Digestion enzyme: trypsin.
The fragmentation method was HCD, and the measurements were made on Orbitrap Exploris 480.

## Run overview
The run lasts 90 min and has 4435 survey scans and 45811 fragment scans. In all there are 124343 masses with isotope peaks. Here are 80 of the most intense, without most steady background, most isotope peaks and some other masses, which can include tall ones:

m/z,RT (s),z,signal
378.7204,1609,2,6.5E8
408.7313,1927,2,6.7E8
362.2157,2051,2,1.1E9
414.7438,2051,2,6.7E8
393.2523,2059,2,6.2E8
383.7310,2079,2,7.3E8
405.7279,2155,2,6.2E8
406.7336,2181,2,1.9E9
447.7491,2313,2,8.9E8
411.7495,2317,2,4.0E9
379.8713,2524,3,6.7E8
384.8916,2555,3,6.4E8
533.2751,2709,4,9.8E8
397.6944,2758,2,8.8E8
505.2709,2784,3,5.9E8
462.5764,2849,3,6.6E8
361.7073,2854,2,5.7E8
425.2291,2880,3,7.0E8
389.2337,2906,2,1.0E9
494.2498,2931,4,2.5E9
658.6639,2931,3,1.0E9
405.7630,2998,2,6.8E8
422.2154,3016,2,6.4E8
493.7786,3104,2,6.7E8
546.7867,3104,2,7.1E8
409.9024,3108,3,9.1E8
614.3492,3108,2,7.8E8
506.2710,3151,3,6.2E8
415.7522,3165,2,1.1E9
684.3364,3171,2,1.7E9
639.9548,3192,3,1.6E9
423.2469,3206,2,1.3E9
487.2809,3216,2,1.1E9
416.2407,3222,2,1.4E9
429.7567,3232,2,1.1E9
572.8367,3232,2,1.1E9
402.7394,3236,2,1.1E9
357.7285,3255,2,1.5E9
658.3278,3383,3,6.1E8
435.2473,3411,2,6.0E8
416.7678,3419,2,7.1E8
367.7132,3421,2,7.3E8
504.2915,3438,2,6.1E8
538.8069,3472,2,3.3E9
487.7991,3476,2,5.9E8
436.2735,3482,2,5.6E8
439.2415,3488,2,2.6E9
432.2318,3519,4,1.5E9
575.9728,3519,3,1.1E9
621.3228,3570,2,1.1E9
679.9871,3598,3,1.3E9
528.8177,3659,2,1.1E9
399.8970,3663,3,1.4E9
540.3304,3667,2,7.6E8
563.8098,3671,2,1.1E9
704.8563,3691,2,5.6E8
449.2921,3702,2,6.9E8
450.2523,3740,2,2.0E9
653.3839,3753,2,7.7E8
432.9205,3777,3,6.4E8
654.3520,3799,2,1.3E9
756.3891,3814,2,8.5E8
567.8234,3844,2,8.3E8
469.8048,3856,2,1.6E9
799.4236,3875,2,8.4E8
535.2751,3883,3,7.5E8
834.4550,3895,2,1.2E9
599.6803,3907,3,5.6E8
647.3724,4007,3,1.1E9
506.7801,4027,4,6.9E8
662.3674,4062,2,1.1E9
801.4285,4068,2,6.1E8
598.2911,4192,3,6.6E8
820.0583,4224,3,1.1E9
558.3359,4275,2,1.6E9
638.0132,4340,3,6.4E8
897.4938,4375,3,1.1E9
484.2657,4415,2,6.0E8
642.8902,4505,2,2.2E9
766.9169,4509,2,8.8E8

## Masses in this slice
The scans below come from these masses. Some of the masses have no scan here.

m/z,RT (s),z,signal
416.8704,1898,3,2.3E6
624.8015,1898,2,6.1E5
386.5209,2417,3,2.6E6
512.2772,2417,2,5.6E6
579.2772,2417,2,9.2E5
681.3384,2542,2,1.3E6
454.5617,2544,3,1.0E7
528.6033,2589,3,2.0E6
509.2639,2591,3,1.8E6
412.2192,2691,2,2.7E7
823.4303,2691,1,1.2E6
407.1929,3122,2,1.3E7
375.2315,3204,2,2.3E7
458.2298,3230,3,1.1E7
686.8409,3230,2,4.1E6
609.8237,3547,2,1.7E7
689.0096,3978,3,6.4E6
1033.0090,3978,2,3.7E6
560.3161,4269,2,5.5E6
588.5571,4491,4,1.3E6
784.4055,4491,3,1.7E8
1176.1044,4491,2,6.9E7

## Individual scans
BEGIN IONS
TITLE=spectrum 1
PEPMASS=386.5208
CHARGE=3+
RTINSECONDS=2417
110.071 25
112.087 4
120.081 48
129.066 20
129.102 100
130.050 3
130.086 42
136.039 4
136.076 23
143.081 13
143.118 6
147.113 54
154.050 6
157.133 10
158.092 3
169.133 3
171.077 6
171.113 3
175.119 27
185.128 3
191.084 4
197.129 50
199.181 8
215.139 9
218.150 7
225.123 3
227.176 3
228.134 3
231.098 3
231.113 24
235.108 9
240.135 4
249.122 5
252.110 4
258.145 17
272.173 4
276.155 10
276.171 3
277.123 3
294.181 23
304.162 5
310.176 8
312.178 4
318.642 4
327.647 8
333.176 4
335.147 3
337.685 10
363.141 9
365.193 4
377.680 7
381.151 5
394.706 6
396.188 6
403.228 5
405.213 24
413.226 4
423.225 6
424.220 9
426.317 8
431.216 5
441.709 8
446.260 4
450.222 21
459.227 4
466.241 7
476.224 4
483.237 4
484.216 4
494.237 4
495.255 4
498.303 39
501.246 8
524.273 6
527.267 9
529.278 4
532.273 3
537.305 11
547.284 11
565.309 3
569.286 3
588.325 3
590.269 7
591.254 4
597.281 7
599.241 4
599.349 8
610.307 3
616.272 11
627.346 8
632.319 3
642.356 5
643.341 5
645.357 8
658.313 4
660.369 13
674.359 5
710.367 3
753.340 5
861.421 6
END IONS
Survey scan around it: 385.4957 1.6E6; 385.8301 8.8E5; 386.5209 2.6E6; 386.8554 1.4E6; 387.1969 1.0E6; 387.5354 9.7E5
Putative peptide: EFKNDTEFK (confidence 98%)
Interpreted peaks: immonium F = 120.081; y1-H2O = 129.102; y1-NH3 = 130.086; y1 = 147.113; a2 = 249.122; y2-H2O = 276.171; y2 = 294.181; b3 = 405.213; y3 = 423.225; b4-H2O = 501.246; y4 = 524.273; b5-H2O = 616.272; y6 = 753.340

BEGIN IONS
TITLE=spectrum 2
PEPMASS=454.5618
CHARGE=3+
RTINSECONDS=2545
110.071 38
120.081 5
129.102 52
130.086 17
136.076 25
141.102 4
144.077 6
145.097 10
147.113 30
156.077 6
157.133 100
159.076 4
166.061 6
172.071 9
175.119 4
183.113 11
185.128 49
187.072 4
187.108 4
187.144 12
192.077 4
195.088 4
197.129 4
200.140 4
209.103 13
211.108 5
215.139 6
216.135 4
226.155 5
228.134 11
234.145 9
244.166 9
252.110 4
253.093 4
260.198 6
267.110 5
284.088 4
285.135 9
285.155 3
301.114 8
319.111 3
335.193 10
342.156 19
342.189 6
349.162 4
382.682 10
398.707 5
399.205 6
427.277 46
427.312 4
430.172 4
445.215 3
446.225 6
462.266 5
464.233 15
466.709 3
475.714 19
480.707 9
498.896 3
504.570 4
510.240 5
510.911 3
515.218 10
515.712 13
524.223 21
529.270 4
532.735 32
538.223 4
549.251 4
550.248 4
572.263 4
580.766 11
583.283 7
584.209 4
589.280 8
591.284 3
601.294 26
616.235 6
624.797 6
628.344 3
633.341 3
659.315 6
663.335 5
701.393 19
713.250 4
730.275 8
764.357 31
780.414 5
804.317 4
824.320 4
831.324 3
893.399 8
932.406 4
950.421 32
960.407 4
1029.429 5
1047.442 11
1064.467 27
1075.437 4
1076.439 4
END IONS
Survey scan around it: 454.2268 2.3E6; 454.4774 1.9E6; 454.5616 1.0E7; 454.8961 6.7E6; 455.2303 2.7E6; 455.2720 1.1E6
Putative peptide: LALNGEYHETSK (confidence 99%)
Interpreted peaks: immonium H = 110.071; y1-H2O = 129.102; y1-NH3 = 130.086; immonium Y = 136.076; int NG-CO = 144.077; y1 = 147.113; a2 = 157.133; int GE-CO = 159.076; int NG = 172.071; b2 = 185.128; int GE = 187.072; int LN-CO = 200.140; y2-H2O = 216.135; int LN = 228.134; y2 = 234.145; int HE = 267.110; int LNG = 285.155; int NGE = 301.114; y3 = 335.193; y6++ = 382.682; int EYH = 430.172; y4-H2O = 446.225; y4 = 464.233; y8-H2O++ = 466.709; y8++ = 475.714; y9-NH3++ = 524.223; y9++ = 532.735; y10-NH3++ = 580.766; y5-H2O = 583.283; y10++ = 589.280; y5 = 601.294; y11++ = 624.797; y6 = 764.357; y7 = 893.399; y8-H2O = 932.406; y8 = 950.421; y9-NH3 = 1047.442; y9 = 1064.467

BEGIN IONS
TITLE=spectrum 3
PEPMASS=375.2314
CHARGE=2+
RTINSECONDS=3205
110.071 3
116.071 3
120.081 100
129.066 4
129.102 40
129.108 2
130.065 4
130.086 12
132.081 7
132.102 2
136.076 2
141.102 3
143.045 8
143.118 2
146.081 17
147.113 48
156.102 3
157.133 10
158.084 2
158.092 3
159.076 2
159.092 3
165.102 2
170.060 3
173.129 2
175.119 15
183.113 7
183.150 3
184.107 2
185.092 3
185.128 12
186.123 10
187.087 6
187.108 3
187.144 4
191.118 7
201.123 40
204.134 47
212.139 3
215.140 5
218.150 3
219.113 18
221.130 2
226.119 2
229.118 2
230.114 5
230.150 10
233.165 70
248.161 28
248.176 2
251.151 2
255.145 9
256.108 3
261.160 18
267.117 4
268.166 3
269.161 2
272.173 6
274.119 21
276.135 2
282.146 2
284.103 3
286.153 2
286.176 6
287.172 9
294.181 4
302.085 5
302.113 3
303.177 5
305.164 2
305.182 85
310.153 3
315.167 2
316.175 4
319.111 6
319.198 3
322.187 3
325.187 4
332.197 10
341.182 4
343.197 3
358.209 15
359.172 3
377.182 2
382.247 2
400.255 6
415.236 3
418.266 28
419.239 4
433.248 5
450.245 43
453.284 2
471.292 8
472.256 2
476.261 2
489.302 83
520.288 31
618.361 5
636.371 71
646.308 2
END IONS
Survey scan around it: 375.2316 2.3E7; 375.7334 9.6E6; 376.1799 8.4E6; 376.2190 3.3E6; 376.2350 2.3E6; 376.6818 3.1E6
Putative peptide: IFALTGK (confidence 98%)
Interpreted peaks: immonium F = 120.081; y1-H2O = 129.102; y1-NH3 = 130.086; y1 = 147.113; int AL-CO = 157.133; int TG = 159.076; int AL = 185.128; y2-H2O = 186.123; y2-NH3 = 187.108; int LT-CO = 187.144; int FA-CO = 191.118; y4-NH3++ = 201.123; y2 = 204.134; int LT = 215.140; int FA = 219.113; a2 = 233.165; b2 = 261.160; int ALT-H2O = 268.166; int ALT = 286.176; y3-H2O = 287.172; y3 = 305.182; b3 = 332.197; int ALTG = 343.197; y4-H2O = 400.255; y4 = 418.266; y5-H2O = 471.292; y5 = 489.302; y6-H2O = 618.361; y6 = 636.371

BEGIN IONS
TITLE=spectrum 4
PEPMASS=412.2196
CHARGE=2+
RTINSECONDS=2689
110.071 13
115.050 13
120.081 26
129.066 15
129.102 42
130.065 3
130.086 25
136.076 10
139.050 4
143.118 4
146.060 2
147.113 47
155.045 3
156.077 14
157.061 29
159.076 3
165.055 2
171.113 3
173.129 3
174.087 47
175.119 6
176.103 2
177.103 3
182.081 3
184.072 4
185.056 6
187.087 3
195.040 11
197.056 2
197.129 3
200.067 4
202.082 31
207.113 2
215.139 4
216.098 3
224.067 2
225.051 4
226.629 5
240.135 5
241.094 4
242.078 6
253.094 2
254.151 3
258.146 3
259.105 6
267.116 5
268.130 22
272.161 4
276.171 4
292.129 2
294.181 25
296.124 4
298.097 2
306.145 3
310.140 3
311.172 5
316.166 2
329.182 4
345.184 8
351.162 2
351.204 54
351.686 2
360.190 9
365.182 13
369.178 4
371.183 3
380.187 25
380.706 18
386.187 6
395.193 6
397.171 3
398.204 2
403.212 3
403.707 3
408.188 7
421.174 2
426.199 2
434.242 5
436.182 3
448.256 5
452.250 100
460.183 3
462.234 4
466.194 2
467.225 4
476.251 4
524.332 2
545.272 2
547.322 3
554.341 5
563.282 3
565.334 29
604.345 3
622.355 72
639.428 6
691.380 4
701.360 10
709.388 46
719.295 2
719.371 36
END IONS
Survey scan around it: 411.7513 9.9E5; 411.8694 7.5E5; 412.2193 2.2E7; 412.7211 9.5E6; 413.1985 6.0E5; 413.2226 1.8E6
Putative peptide: NSGLTGFK (confidence 99%)
Interpreted peaks: immonium F = 120.081; y1-H2O = 129.102; y1-NH3 = 130.086; int GL-CO = 143.118; y1 = 147.113; int TG = 159.076; int GL = 171.113; a2 = 174.087; b2-H2O = 184.072; b2-NH3 = 185.056; int LT-H2O = 197.129; b2 = 202.082; int LT = 215.139; y4++ = 226.629; int SGL-H2O = 240.135; b3-H2O = 241.094; b3-NH3 = 242.078; int GLT-H2O = 254.151; int SGL = 258.146; b3 = 259.105; int GLT = 272.161; y2-H2O = 276.171; y2 = 294.181; int TGF = 306.145; int GLTG = 329.182; y3 = 351.204; p-H2O++ = 403.212; p-NH3++ = 403.707; y4-H2O = 434.242; y4 = 452.250; y5-H2O = 547.322; y5 = 565.334; y6-H2O = 604.345; y6 = 622.355; y7-H2O = 691.380; y7 = 709.388

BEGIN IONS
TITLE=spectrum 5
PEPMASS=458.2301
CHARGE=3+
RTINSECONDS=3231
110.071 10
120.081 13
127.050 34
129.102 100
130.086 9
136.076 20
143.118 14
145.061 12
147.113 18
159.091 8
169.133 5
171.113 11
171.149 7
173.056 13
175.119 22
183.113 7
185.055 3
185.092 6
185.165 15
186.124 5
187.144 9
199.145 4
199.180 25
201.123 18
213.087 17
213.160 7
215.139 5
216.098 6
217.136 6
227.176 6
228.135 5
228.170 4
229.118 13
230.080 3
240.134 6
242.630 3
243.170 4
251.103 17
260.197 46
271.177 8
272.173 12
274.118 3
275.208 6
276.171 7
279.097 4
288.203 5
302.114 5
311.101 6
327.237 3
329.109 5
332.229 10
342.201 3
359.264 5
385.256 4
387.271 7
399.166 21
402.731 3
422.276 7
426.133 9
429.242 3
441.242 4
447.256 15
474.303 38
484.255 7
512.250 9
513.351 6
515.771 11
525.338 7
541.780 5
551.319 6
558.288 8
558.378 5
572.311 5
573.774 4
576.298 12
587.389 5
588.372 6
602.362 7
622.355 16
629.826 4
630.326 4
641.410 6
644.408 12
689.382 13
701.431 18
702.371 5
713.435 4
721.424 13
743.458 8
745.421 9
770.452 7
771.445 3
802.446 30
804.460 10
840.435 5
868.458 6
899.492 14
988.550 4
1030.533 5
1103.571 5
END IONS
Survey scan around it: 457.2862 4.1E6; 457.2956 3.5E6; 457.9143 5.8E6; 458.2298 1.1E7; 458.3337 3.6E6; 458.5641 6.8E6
Putative peptide: GDPDWILEN(deam)GKK (confidence 90%)
Interpreted peaks: y1-H2O = 129.102; y1-NH3 = 130.086; a2 = 145.061; y1 = 147.113; immonium W = 159.091; b2 = 173.056; y2 = 275.208; y3 = 332.229; y4-H2O = 429.242; y4 = 447.256; y5-H2O = 558.288; y5 = 576.298; y6 = 689.382; y8 = 988.550; y9 = 1103.571

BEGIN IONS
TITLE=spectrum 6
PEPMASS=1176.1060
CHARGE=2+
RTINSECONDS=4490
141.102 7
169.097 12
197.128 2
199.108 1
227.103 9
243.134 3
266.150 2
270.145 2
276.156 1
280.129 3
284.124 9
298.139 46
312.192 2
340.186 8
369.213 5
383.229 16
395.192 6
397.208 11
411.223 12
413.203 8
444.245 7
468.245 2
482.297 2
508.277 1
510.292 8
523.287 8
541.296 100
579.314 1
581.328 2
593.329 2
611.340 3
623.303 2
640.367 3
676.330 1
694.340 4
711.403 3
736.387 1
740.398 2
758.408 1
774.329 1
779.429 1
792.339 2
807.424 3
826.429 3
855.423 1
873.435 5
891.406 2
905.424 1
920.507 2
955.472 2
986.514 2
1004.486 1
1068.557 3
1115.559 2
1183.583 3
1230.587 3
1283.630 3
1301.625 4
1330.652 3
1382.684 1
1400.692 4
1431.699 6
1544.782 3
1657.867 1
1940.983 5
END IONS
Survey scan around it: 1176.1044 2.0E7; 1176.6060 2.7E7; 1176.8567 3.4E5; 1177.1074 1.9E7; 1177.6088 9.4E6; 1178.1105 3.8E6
Putative peptide: APEIPADIITFDLEDAVPPAEK (confidence 99%)
Interpreted peaks: a2 = 141.102; b2 = 169.097; int VP = 197.128; int PE-CO = 199.108; int PE = 227.103; int EI = 243.134; int PPA = 266.150; a3 = 270.145; y2 = 276.156; b3-H2O = 280.129; int PAD = 284.124; b3 = 298.139; int PEI = 340.186; a4 = 383.229; int PPAE = 395.192; int IPAD = 397.208; b4 = 411.223; y4 = 444.245; b5 = 508.277; int PADII = 510.292; y5-H2O = 523.287; y5 = 541.296; b6 = 579.314; int PADIIT = 611.340; int PEIPAD = 623.303; y6 = 640.367; b7-H2O = 676.330; b7 = 694.340; y7 = 711.403; a8 = 779.429; b8 = 807.424; y8 = 826.429; b9 = 920.507; y9 = 955.472; y10 = 1068.557; y11 = 1183.583; y12 = 1330.652; y13 = 1431.699; y14 = 1544.782; y15 = 1657.867; y18 = 1940.983

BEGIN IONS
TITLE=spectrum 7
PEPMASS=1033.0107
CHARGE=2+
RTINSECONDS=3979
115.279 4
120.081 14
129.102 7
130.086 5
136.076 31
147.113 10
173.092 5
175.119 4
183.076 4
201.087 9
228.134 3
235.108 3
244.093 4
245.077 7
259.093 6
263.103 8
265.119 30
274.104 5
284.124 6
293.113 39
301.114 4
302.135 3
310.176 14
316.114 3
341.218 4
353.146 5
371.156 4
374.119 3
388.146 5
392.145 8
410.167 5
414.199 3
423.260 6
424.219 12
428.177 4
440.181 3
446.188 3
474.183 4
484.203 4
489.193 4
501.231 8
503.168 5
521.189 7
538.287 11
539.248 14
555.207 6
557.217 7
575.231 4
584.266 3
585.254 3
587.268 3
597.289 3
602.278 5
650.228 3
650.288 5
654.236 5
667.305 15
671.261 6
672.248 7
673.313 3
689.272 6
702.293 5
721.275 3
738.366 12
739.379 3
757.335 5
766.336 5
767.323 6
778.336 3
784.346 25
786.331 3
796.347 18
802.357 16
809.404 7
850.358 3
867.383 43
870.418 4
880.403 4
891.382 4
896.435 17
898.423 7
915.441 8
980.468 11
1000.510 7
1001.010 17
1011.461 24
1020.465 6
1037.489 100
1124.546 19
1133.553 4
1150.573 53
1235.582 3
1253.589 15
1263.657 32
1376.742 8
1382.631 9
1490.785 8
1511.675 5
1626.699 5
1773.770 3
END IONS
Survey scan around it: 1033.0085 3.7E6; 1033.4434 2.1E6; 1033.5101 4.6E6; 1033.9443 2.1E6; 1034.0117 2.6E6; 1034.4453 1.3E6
Putative peptide: EATSGENLLIGIAEQDNYK (confidence 99%)
Interpreted peaks: y1-H2O = 129.102; y1-NH3 = 130.086; immonium Y = 136.076; y1 = 147.113; a2 = 173.092; b2-H2O = 183.076; b2 = 201.087; int NL = 228.134; int EN = 244.093; int SGE = 274.104; b3-H2O = 284.124; int GEN = 301.114; b3 = 302.135; y2 = 310.176; int NLL = 341.218; b4-H2O = 371.156; int SGEN = 388.146; int GENL = 414.199; y3 = 424.219; b5-H2O = 428.177; b5 = 446.188; y4 = 539.248; b6-H2O = 557.217; b6 = 575.231; y5 = 667.305; b7-H2O = 671.261; b7-NH3 = 672.248; b7 = 689.272; y6-H2O = 778.336; b8-H2O = 784.346; y6 = 796.347; b8 = 802.357; y7-NH3 = 850.358; y7 = 867.383; b9-NH3 = 898.423; b9 = 915.441; y8 = 980.468; y9-NH3 = 1020.465; y9 = 1037.489; y10-NH3 = 1133.553; y10 = 1150.573; y11 = 1263.657; y12 = 1376.742; y13 = 1490.785

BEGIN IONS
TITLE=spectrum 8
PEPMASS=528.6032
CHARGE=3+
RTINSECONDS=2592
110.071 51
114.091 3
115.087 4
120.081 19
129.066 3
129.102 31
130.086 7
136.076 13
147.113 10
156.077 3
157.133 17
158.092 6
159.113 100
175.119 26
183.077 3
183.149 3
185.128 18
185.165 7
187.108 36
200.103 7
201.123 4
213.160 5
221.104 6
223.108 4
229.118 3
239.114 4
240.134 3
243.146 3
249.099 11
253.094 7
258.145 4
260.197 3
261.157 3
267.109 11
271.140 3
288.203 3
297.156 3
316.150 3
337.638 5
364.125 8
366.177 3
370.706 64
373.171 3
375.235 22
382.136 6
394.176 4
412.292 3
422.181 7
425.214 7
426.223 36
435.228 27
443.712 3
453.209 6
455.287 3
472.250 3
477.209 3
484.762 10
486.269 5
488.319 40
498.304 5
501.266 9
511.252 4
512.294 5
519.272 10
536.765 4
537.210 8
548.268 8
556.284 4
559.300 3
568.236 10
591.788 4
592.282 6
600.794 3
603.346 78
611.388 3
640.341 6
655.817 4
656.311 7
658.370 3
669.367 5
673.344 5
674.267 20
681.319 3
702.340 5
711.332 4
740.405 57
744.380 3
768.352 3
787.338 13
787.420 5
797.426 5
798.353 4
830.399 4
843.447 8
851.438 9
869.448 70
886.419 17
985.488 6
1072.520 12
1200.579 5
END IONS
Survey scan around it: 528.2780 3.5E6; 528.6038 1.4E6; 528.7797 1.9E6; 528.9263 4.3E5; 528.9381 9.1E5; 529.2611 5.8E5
Putative peptide: IAAQQSVVIHDSC(cam)R (confidence 99%)
Interpreted peaks: immonium H = 110.071; a2 = 157.133; y1-NH3 = 158.092; y1 = 175.119; b2 = 185.128; int AAQ = 271.140; y5++ = 337.638; int IHD = 366.177; y6++ = 394.176; y3 = 422.181; y7++ = 443.712; y9++ = 536.765; y4 = 537.210; y10-H2O++ = 591.788; y10-NH3++ = 592.282; y10++ = 600.794; y11-H2O++ = 655.817; y11-NH3++ = 656.311; y5 = 674.267; y7 = 886.419; y8 = 985.488; y9 = 1072.520; y10 = 1200.579
Likely interfering peptide: SVEHDISLR, charge 2, m/z 528.28; its peaks: b2 = 187.108; y2 = 288.203; b3 = 316.150; y3 = 375.235; b4 = 453.209; y4 = 488.319; b5 = 568.236; y5 = 603.346; b6 = 681.319; y6 = 740.405; b7 = 768.352; y7 = 869.448

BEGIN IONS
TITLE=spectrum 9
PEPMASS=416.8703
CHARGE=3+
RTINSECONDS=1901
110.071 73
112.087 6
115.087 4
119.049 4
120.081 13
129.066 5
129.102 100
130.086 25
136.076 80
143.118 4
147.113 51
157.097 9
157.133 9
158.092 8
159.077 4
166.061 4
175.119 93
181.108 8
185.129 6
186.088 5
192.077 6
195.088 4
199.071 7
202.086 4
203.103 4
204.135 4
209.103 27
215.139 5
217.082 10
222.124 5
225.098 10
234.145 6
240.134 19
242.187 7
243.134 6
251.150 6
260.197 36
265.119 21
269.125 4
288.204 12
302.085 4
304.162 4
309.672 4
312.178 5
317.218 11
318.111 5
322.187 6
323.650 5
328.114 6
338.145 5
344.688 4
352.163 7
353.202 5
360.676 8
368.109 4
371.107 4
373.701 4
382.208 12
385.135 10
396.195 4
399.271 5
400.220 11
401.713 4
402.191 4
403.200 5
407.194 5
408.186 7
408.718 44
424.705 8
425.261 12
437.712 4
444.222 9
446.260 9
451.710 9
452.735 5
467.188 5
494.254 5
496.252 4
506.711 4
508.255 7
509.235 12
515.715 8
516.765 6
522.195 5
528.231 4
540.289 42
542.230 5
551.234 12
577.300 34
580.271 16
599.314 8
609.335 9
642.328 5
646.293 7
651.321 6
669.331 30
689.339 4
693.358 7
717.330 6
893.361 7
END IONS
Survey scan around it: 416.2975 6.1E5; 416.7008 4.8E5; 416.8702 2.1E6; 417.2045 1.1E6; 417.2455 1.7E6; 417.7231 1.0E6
Putative peptide: IAHEEIHGQQS (confidence 90%)
Interpreted peaks: immonium H = 110.071; a2 = 157.133; b2 = 185.129; y2-NH3 = 217.082; b3 = 322.187; b8++ = 444.222; b9++ = 508.255; b5 = 580.271; y6-H2O = 651.321; y6 = 669.331; b6 = 693.358

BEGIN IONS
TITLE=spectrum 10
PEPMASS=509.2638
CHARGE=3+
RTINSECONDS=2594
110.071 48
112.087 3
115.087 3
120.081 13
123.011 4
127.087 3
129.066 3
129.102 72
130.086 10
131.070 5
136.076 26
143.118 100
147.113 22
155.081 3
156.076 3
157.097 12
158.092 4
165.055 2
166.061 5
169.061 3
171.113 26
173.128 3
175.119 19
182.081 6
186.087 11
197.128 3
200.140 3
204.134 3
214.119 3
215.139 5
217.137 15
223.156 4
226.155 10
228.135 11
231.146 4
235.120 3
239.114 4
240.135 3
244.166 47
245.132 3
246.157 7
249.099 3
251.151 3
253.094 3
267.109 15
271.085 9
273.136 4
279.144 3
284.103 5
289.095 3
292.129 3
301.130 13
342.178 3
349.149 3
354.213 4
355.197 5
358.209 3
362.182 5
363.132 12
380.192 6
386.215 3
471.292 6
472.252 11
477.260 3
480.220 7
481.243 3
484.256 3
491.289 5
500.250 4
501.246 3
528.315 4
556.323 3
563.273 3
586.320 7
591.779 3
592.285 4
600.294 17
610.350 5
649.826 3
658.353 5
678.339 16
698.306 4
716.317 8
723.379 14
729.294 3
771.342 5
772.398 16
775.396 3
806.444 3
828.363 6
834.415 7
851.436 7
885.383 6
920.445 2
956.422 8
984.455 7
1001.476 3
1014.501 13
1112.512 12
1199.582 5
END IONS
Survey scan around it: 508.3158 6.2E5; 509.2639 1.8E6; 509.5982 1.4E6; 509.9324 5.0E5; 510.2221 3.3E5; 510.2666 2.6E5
Putative peptide: AVGVGQYQHDVQPK (confidence 99%)
Interpreted peaks: immonium H = 110.071; y1-H2O = 129.102; y1-NH3 = 130.086; immonium Y = 136.076; a2 = 143.118; y1 = 147.113; int VG = 157.097; int GQ-CO = 158.092; b2 = 171.113; int GQ = 186.087; a3 = 200.140; int GVG = 214.119; y2-H2O = 226.155; b3 = 228.135; y2 = 244.166; int HD = 253.094; int QY = 292.129; int GVGQ = 342.178; int GQY = 349.149; y3-H2O = 354.213; y3-NH3 = 355.197; y4 = 471.292; int QHDV = 480.220; y9-NH3++ = 563.273; y5 = 586.320; y10-NH3++ = 591.779; y10-NH3++ isotope = 592.285; y10++ = 600.294; y11++ = 649.826; y12++ = 678.339; y6 = 723.379; y7-NH3 = 834.415; y7 = 851.436; y8 = 1014.501; y10 = 1199.582

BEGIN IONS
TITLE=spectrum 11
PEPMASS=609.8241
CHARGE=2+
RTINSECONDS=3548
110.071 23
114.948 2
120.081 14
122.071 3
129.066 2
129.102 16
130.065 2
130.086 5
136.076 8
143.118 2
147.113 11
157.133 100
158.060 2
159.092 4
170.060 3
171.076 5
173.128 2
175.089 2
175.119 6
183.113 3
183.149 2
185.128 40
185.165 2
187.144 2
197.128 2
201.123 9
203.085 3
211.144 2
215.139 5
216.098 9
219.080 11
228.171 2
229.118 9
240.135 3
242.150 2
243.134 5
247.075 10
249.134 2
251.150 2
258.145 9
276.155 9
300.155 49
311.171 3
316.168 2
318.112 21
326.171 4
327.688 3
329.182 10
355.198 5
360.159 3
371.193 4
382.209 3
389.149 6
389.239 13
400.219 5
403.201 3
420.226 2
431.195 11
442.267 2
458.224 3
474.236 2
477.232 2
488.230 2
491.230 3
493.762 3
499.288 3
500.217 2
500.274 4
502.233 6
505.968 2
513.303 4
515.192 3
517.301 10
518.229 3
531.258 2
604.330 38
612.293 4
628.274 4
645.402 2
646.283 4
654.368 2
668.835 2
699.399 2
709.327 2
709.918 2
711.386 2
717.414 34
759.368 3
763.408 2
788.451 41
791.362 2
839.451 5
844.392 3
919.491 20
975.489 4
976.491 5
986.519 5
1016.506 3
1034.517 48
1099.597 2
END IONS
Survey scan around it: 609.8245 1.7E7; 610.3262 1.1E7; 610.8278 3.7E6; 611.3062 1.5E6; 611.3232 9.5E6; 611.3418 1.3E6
Putative peptide: ALDMALSQIEK (confidence 99%)
Interpreted peaks: y1-H2O = 129.102; y1-NH3 = 130.086; y1 = 147.113; a2 = 157.133; int LS-CO = 173.128; int MA-CO = 175.089; int LS-H2O = 183.113; b2 = 185.128; int LS = 201.123; int MA = 203.085; int IE-CO = 215.139; int SQ = 216.098; int DM-CO = 219.080; int LD = 229.118; int QI = 242.150; int IE = 243.134; int DM = 247.075; y2-H2O = 258.145; y2 = 276.155; b3 = 300.155; int LSQ-H2O = 311.171; int MAL = 316.168; int DMA = 318.112; int LSQ = 329.182; int LDM = 360.159; int QIE = 371.193; y3 = 389.239; int ALSQ = 400.219; a4 = 403.201; b4 = 431.195; int LSQI = 442.267; int SQIE = 458.224; a5 = 474.236; y4-H2O = 499.288; y4-NH3 = 500.274; b5 = 502.233; y4 = 517.301; y5 = 604.330; y6-H2O = 699.399; y6 = 717.414; y7 = 788.451; y8 = 919.491; y9-H2O = 1016.506; y9 = 1034.517

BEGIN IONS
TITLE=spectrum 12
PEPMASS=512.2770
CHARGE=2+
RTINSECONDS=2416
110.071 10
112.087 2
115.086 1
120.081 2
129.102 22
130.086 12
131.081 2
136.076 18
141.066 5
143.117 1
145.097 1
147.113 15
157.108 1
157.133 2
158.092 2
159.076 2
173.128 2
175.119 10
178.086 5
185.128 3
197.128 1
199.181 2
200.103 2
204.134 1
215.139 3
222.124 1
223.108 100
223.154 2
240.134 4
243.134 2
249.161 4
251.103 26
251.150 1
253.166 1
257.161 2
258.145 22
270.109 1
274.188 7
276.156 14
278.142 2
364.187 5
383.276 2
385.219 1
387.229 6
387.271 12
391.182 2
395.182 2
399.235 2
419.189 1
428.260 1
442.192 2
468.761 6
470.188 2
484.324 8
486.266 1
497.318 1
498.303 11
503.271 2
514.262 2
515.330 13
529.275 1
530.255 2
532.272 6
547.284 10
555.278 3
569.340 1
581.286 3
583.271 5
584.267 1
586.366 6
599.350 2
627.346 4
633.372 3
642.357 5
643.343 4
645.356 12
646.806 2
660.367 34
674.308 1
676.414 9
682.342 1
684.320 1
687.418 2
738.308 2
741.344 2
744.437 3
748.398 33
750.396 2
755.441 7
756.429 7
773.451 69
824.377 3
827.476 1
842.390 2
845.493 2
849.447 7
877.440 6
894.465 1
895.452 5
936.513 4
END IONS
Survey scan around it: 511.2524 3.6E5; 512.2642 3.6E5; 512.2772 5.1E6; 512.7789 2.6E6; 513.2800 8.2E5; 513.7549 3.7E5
Putative peptide: SYLIRDEK (confidence 99%)
Interpreted peaks: immonium R-NH3 = 112.087; y1-H2O = 129.102; y1-NH3 = 130.086; immonium Y = 136.076; y1 = 147.113; a2 = 223.108; b2 = 251.103; y2-H2O = 258.145; y2 = 276.156; b3 = 364.187; int LIR = 383.276; int IRD = 385.219; y6++ = 387.229; y3 = 391.182; y7++ = 468.761; int LIRD = 498.303; p-H2O++ = 503.271; int IRDE = 514.262; y4-H2O = 529.275; y4-NH3 = 530.255; y4 = 547.284; b5 = 633.372; y5-H2O = 642.357; y5-NH3 = 643.343; y5 = 660.367; b6 = 748.398; y6-H2O = 755.441; y6-NH3 = 756.429; y6 = 773.451; a7 = 849.447; b7 = 877.440; y7 = 936.513

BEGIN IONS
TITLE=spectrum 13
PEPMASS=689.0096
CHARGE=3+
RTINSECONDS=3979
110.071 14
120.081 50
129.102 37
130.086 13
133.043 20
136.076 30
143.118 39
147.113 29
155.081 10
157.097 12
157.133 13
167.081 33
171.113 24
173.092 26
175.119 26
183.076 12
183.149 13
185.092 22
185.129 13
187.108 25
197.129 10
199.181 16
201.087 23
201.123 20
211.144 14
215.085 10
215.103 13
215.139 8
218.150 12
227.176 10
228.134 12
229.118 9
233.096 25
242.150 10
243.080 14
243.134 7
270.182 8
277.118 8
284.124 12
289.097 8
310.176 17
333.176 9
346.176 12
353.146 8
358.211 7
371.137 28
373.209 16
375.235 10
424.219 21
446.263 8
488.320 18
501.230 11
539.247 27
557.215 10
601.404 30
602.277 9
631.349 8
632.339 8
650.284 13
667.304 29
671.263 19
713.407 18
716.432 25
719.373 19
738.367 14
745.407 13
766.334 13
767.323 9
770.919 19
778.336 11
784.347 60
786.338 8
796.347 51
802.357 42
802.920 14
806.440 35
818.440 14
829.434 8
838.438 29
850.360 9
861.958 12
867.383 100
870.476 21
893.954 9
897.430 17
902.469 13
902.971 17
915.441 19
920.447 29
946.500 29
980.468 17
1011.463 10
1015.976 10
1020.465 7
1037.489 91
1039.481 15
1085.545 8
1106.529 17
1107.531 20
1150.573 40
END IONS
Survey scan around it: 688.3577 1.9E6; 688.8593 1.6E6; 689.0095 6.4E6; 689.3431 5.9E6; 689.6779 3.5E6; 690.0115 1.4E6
The same neutral mass as scan 7, at another charge and at about the same time. Shared peaks include scan 7's y3, y4, y5, y6, y7, y8, y9 and y10.
Putative peptide: EATSGENLLIGIAEQDNYK (confidence 99%)
Interpreted peaks: y1-H2O = 129.102; y1-NH3 = 130.086; immonium Y = 136.076; y1 = 147.113; a2 = 173.092; b2-H2O = 183.076; b2 = 201.087; int GIA = 242.150; b3-H2O = 284.124; y2 = 310.176; y3 = 424.219; y4 = 539.247; b6-H2O = 557.215; y11++ = 632.339; y5-NH3 = 650.284; y5 = 667.304; b7-H2O = 671.263; y6-H2O = 778.336; b8-H2O = 784.347; y6 = 796.347; b8 = 802.357; y7-NH3 = 850.360; y7 = 867.383; b9-H2O = 897.430; b9 = 915.441; y8 = 980.468; y9-NH3 = 1020.465; y9 = 1037.489; b11 = 1085.545; y10 = 1150.573

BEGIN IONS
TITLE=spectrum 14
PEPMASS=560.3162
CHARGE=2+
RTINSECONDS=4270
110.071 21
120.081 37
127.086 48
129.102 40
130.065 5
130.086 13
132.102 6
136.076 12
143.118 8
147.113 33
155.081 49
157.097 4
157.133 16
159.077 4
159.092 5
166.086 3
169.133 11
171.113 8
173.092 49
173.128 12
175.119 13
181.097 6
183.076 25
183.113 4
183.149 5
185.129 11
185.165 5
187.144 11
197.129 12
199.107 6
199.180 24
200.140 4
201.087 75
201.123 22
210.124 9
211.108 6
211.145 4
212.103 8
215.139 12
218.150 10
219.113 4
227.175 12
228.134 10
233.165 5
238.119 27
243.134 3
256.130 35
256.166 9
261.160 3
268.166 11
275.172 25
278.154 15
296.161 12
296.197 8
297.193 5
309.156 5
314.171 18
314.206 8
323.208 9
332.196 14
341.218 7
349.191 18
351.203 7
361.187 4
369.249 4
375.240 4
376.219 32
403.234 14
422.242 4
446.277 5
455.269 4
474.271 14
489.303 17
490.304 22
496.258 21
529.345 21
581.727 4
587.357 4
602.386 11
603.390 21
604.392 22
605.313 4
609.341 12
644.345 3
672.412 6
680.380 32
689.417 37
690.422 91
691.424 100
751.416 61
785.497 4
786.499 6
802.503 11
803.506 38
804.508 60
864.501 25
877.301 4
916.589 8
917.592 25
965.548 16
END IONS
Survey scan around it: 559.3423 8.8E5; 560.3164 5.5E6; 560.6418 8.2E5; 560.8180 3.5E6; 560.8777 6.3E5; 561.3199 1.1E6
Putative peptide: GPTLAALFAMK (confidence 99%)
Interpreted peaks: immonium F = 120.081; a2 = 127.086; y1-H2O = 129.102; y1-NH3 = 130.086; y1 = 147.113; b2 = 155.081; a3 = 228.134; b3-H2O = 238.119; b3 = 256.130; int LAA = 256.166; y2 = 278.154; int ALF = 332.196; y3 = 349.191; b4-H2O = 351.203; int LAAL = 369.249; int AALF = 403.234; b5-H2O = 422.242; y9-H2O++ = 474.271; y4 = 496.258; y5 = 609.341; y6 = 680.380; y7 = 751.416; y8 = 864.501; y9 = 965.548

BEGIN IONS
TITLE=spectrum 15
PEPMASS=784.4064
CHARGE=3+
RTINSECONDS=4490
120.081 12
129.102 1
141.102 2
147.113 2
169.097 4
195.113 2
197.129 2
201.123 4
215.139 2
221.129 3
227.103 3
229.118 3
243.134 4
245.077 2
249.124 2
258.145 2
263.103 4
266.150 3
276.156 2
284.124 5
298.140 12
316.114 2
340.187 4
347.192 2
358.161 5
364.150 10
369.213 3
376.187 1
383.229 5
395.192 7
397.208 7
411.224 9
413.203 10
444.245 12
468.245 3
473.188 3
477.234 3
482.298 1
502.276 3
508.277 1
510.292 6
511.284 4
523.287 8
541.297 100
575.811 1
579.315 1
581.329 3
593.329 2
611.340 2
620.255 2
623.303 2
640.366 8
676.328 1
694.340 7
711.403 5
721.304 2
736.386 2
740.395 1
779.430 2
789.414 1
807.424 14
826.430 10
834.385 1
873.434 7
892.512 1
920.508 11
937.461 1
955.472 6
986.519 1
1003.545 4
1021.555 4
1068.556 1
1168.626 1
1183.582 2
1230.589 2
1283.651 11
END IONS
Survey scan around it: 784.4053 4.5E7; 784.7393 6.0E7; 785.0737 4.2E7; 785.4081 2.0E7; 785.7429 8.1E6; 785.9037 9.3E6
The same neutral mass as scan 6, in a different charge state and at about the same time. Recurring here: that scan's y4, y5, y6, y7, y8, y9, y10 and y11.
Putative peptide: APEIPADIITFDLEDAVPPAEK (confidence 99%)
Interpreted peaks: immonium F = 120.081; y1-H2O = 129.102; a2 = 141.102; y1 = 147.113; b2 = 169.097; int PP = 195.113; int VP = 197.129; int DI-CO = 201.123; int IT = 215.139; int TF-CO = 221.129; int PE = 227.103; int DI = 229.118; int EI = 243.134; int ED = 245.077; int TF = 249.124; y2-H2O = 258.145; int FD = 263.103; int PPA = 266.150; y2 = 276.156; int PAD = 284.124; b3 = 298.140; int EDA = 316.114; int PEI = 340.187; y3 = 347.192; int DLE = 358.161; int TFD = 364.150; int FDL = 376.187; a4 = 383.229; int PPAE = 395.192; int IPAD = 397.208; b4 = 411.224; y4 = 444.245; int DLED = 473.188; int ITFD = 477.234; b5 = 508.277; int PADII = 510.292; y5-H2O = 523.287; y5 = 541.297; b6 = 579.315; int PADIIT = 611.340; int PEIPAD = 623.303; y6 = 640.366; b7-H2O = 676.328; b7 = 694.340; y7 = 711.403; a8 = 779.430; b8-H2O = 789.414; b8 = 807.424; y8 = 826.430; a9 = 892.512; b9 = 920.508; y9-H2O = 937.461; y9 = 955.472; b10-H2O = 1003.545; b10 = 1021.555; y10 = 1068.556; b11 = 1168.626; y11 = 1183.582; b12 = 1283.651

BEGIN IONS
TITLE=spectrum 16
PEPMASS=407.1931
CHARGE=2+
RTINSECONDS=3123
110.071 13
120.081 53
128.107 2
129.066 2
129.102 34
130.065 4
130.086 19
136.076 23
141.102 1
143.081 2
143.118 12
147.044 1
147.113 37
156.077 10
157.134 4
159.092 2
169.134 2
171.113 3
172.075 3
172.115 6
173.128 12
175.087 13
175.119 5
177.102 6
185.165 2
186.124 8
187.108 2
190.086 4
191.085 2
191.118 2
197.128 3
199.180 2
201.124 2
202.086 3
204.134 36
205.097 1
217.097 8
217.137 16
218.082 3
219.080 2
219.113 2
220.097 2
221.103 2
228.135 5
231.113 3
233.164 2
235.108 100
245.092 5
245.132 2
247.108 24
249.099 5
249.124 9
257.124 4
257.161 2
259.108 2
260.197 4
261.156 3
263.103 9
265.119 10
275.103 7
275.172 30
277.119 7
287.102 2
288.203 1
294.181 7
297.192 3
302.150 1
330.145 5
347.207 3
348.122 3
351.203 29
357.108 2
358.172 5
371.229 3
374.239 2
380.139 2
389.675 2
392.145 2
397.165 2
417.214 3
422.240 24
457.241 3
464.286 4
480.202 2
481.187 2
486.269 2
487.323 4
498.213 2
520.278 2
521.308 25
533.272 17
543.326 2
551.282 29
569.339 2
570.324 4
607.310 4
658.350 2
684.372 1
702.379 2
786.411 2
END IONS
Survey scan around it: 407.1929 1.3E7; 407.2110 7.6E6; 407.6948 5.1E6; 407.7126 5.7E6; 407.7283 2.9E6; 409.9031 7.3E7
Putative peptide: DFEFAGK (confidence 98%)
Interpreted peaks: immonium F = 120.081; int AG = 129.066; y1-H2O = 129.102; y1-NH3 = 130.086; y1 = 147.113; y2-H2O = 186.124; y2-NH3 = 187.108; int FA-CO = 191.118; y2 = 204.134; int FA = 219.113; a2 = 235.108; b2-H2O = 245.092; int FE-CO = 249.124; y3-H2O = 257.161; int FE-H2O = 259.108; b2 = 263.103; y3 = 275.172; int FE = 277.119; b3 = 392.145; y4 = 422.240; y5-H2O = 533.272; y5 = 551.282

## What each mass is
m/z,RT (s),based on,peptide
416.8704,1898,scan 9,IAHEEIHGQQS
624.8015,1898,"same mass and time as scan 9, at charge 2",IAHEEIHGQQS
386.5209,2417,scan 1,EFKNDTEFK
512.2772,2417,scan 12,SYLIRDEK
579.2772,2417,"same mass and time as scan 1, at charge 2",EFKNDTEFK
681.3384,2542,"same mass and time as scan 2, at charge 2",LALNGEYHETSK
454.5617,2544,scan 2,LALNGEYHETSK
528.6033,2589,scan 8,IAAQQSVVIHDSC(cam)R
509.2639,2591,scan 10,AVGVGQYQHDVQPK
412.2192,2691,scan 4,NSGLTGFK
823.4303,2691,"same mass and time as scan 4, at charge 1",NSGLTGFK
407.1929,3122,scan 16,DFEFAGK
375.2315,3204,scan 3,IFALTGK
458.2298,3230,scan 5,GDPDWILEN(deam)GKK
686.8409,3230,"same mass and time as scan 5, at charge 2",GDPDWILEN(deam)GKK
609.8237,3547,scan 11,ALDMALSQIEK
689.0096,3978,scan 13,EATSGENLLIGIAEQDNYK
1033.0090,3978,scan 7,EATSGENLLIGIAEQDNYK
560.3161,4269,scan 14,GPTLAALFAMK
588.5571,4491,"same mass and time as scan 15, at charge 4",APEIPADIITFDLEDAVPPAEK
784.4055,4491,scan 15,APEIPADIITFDLEDAVPPAEK
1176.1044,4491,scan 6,APEIPADIITFDLEDAVPPAEK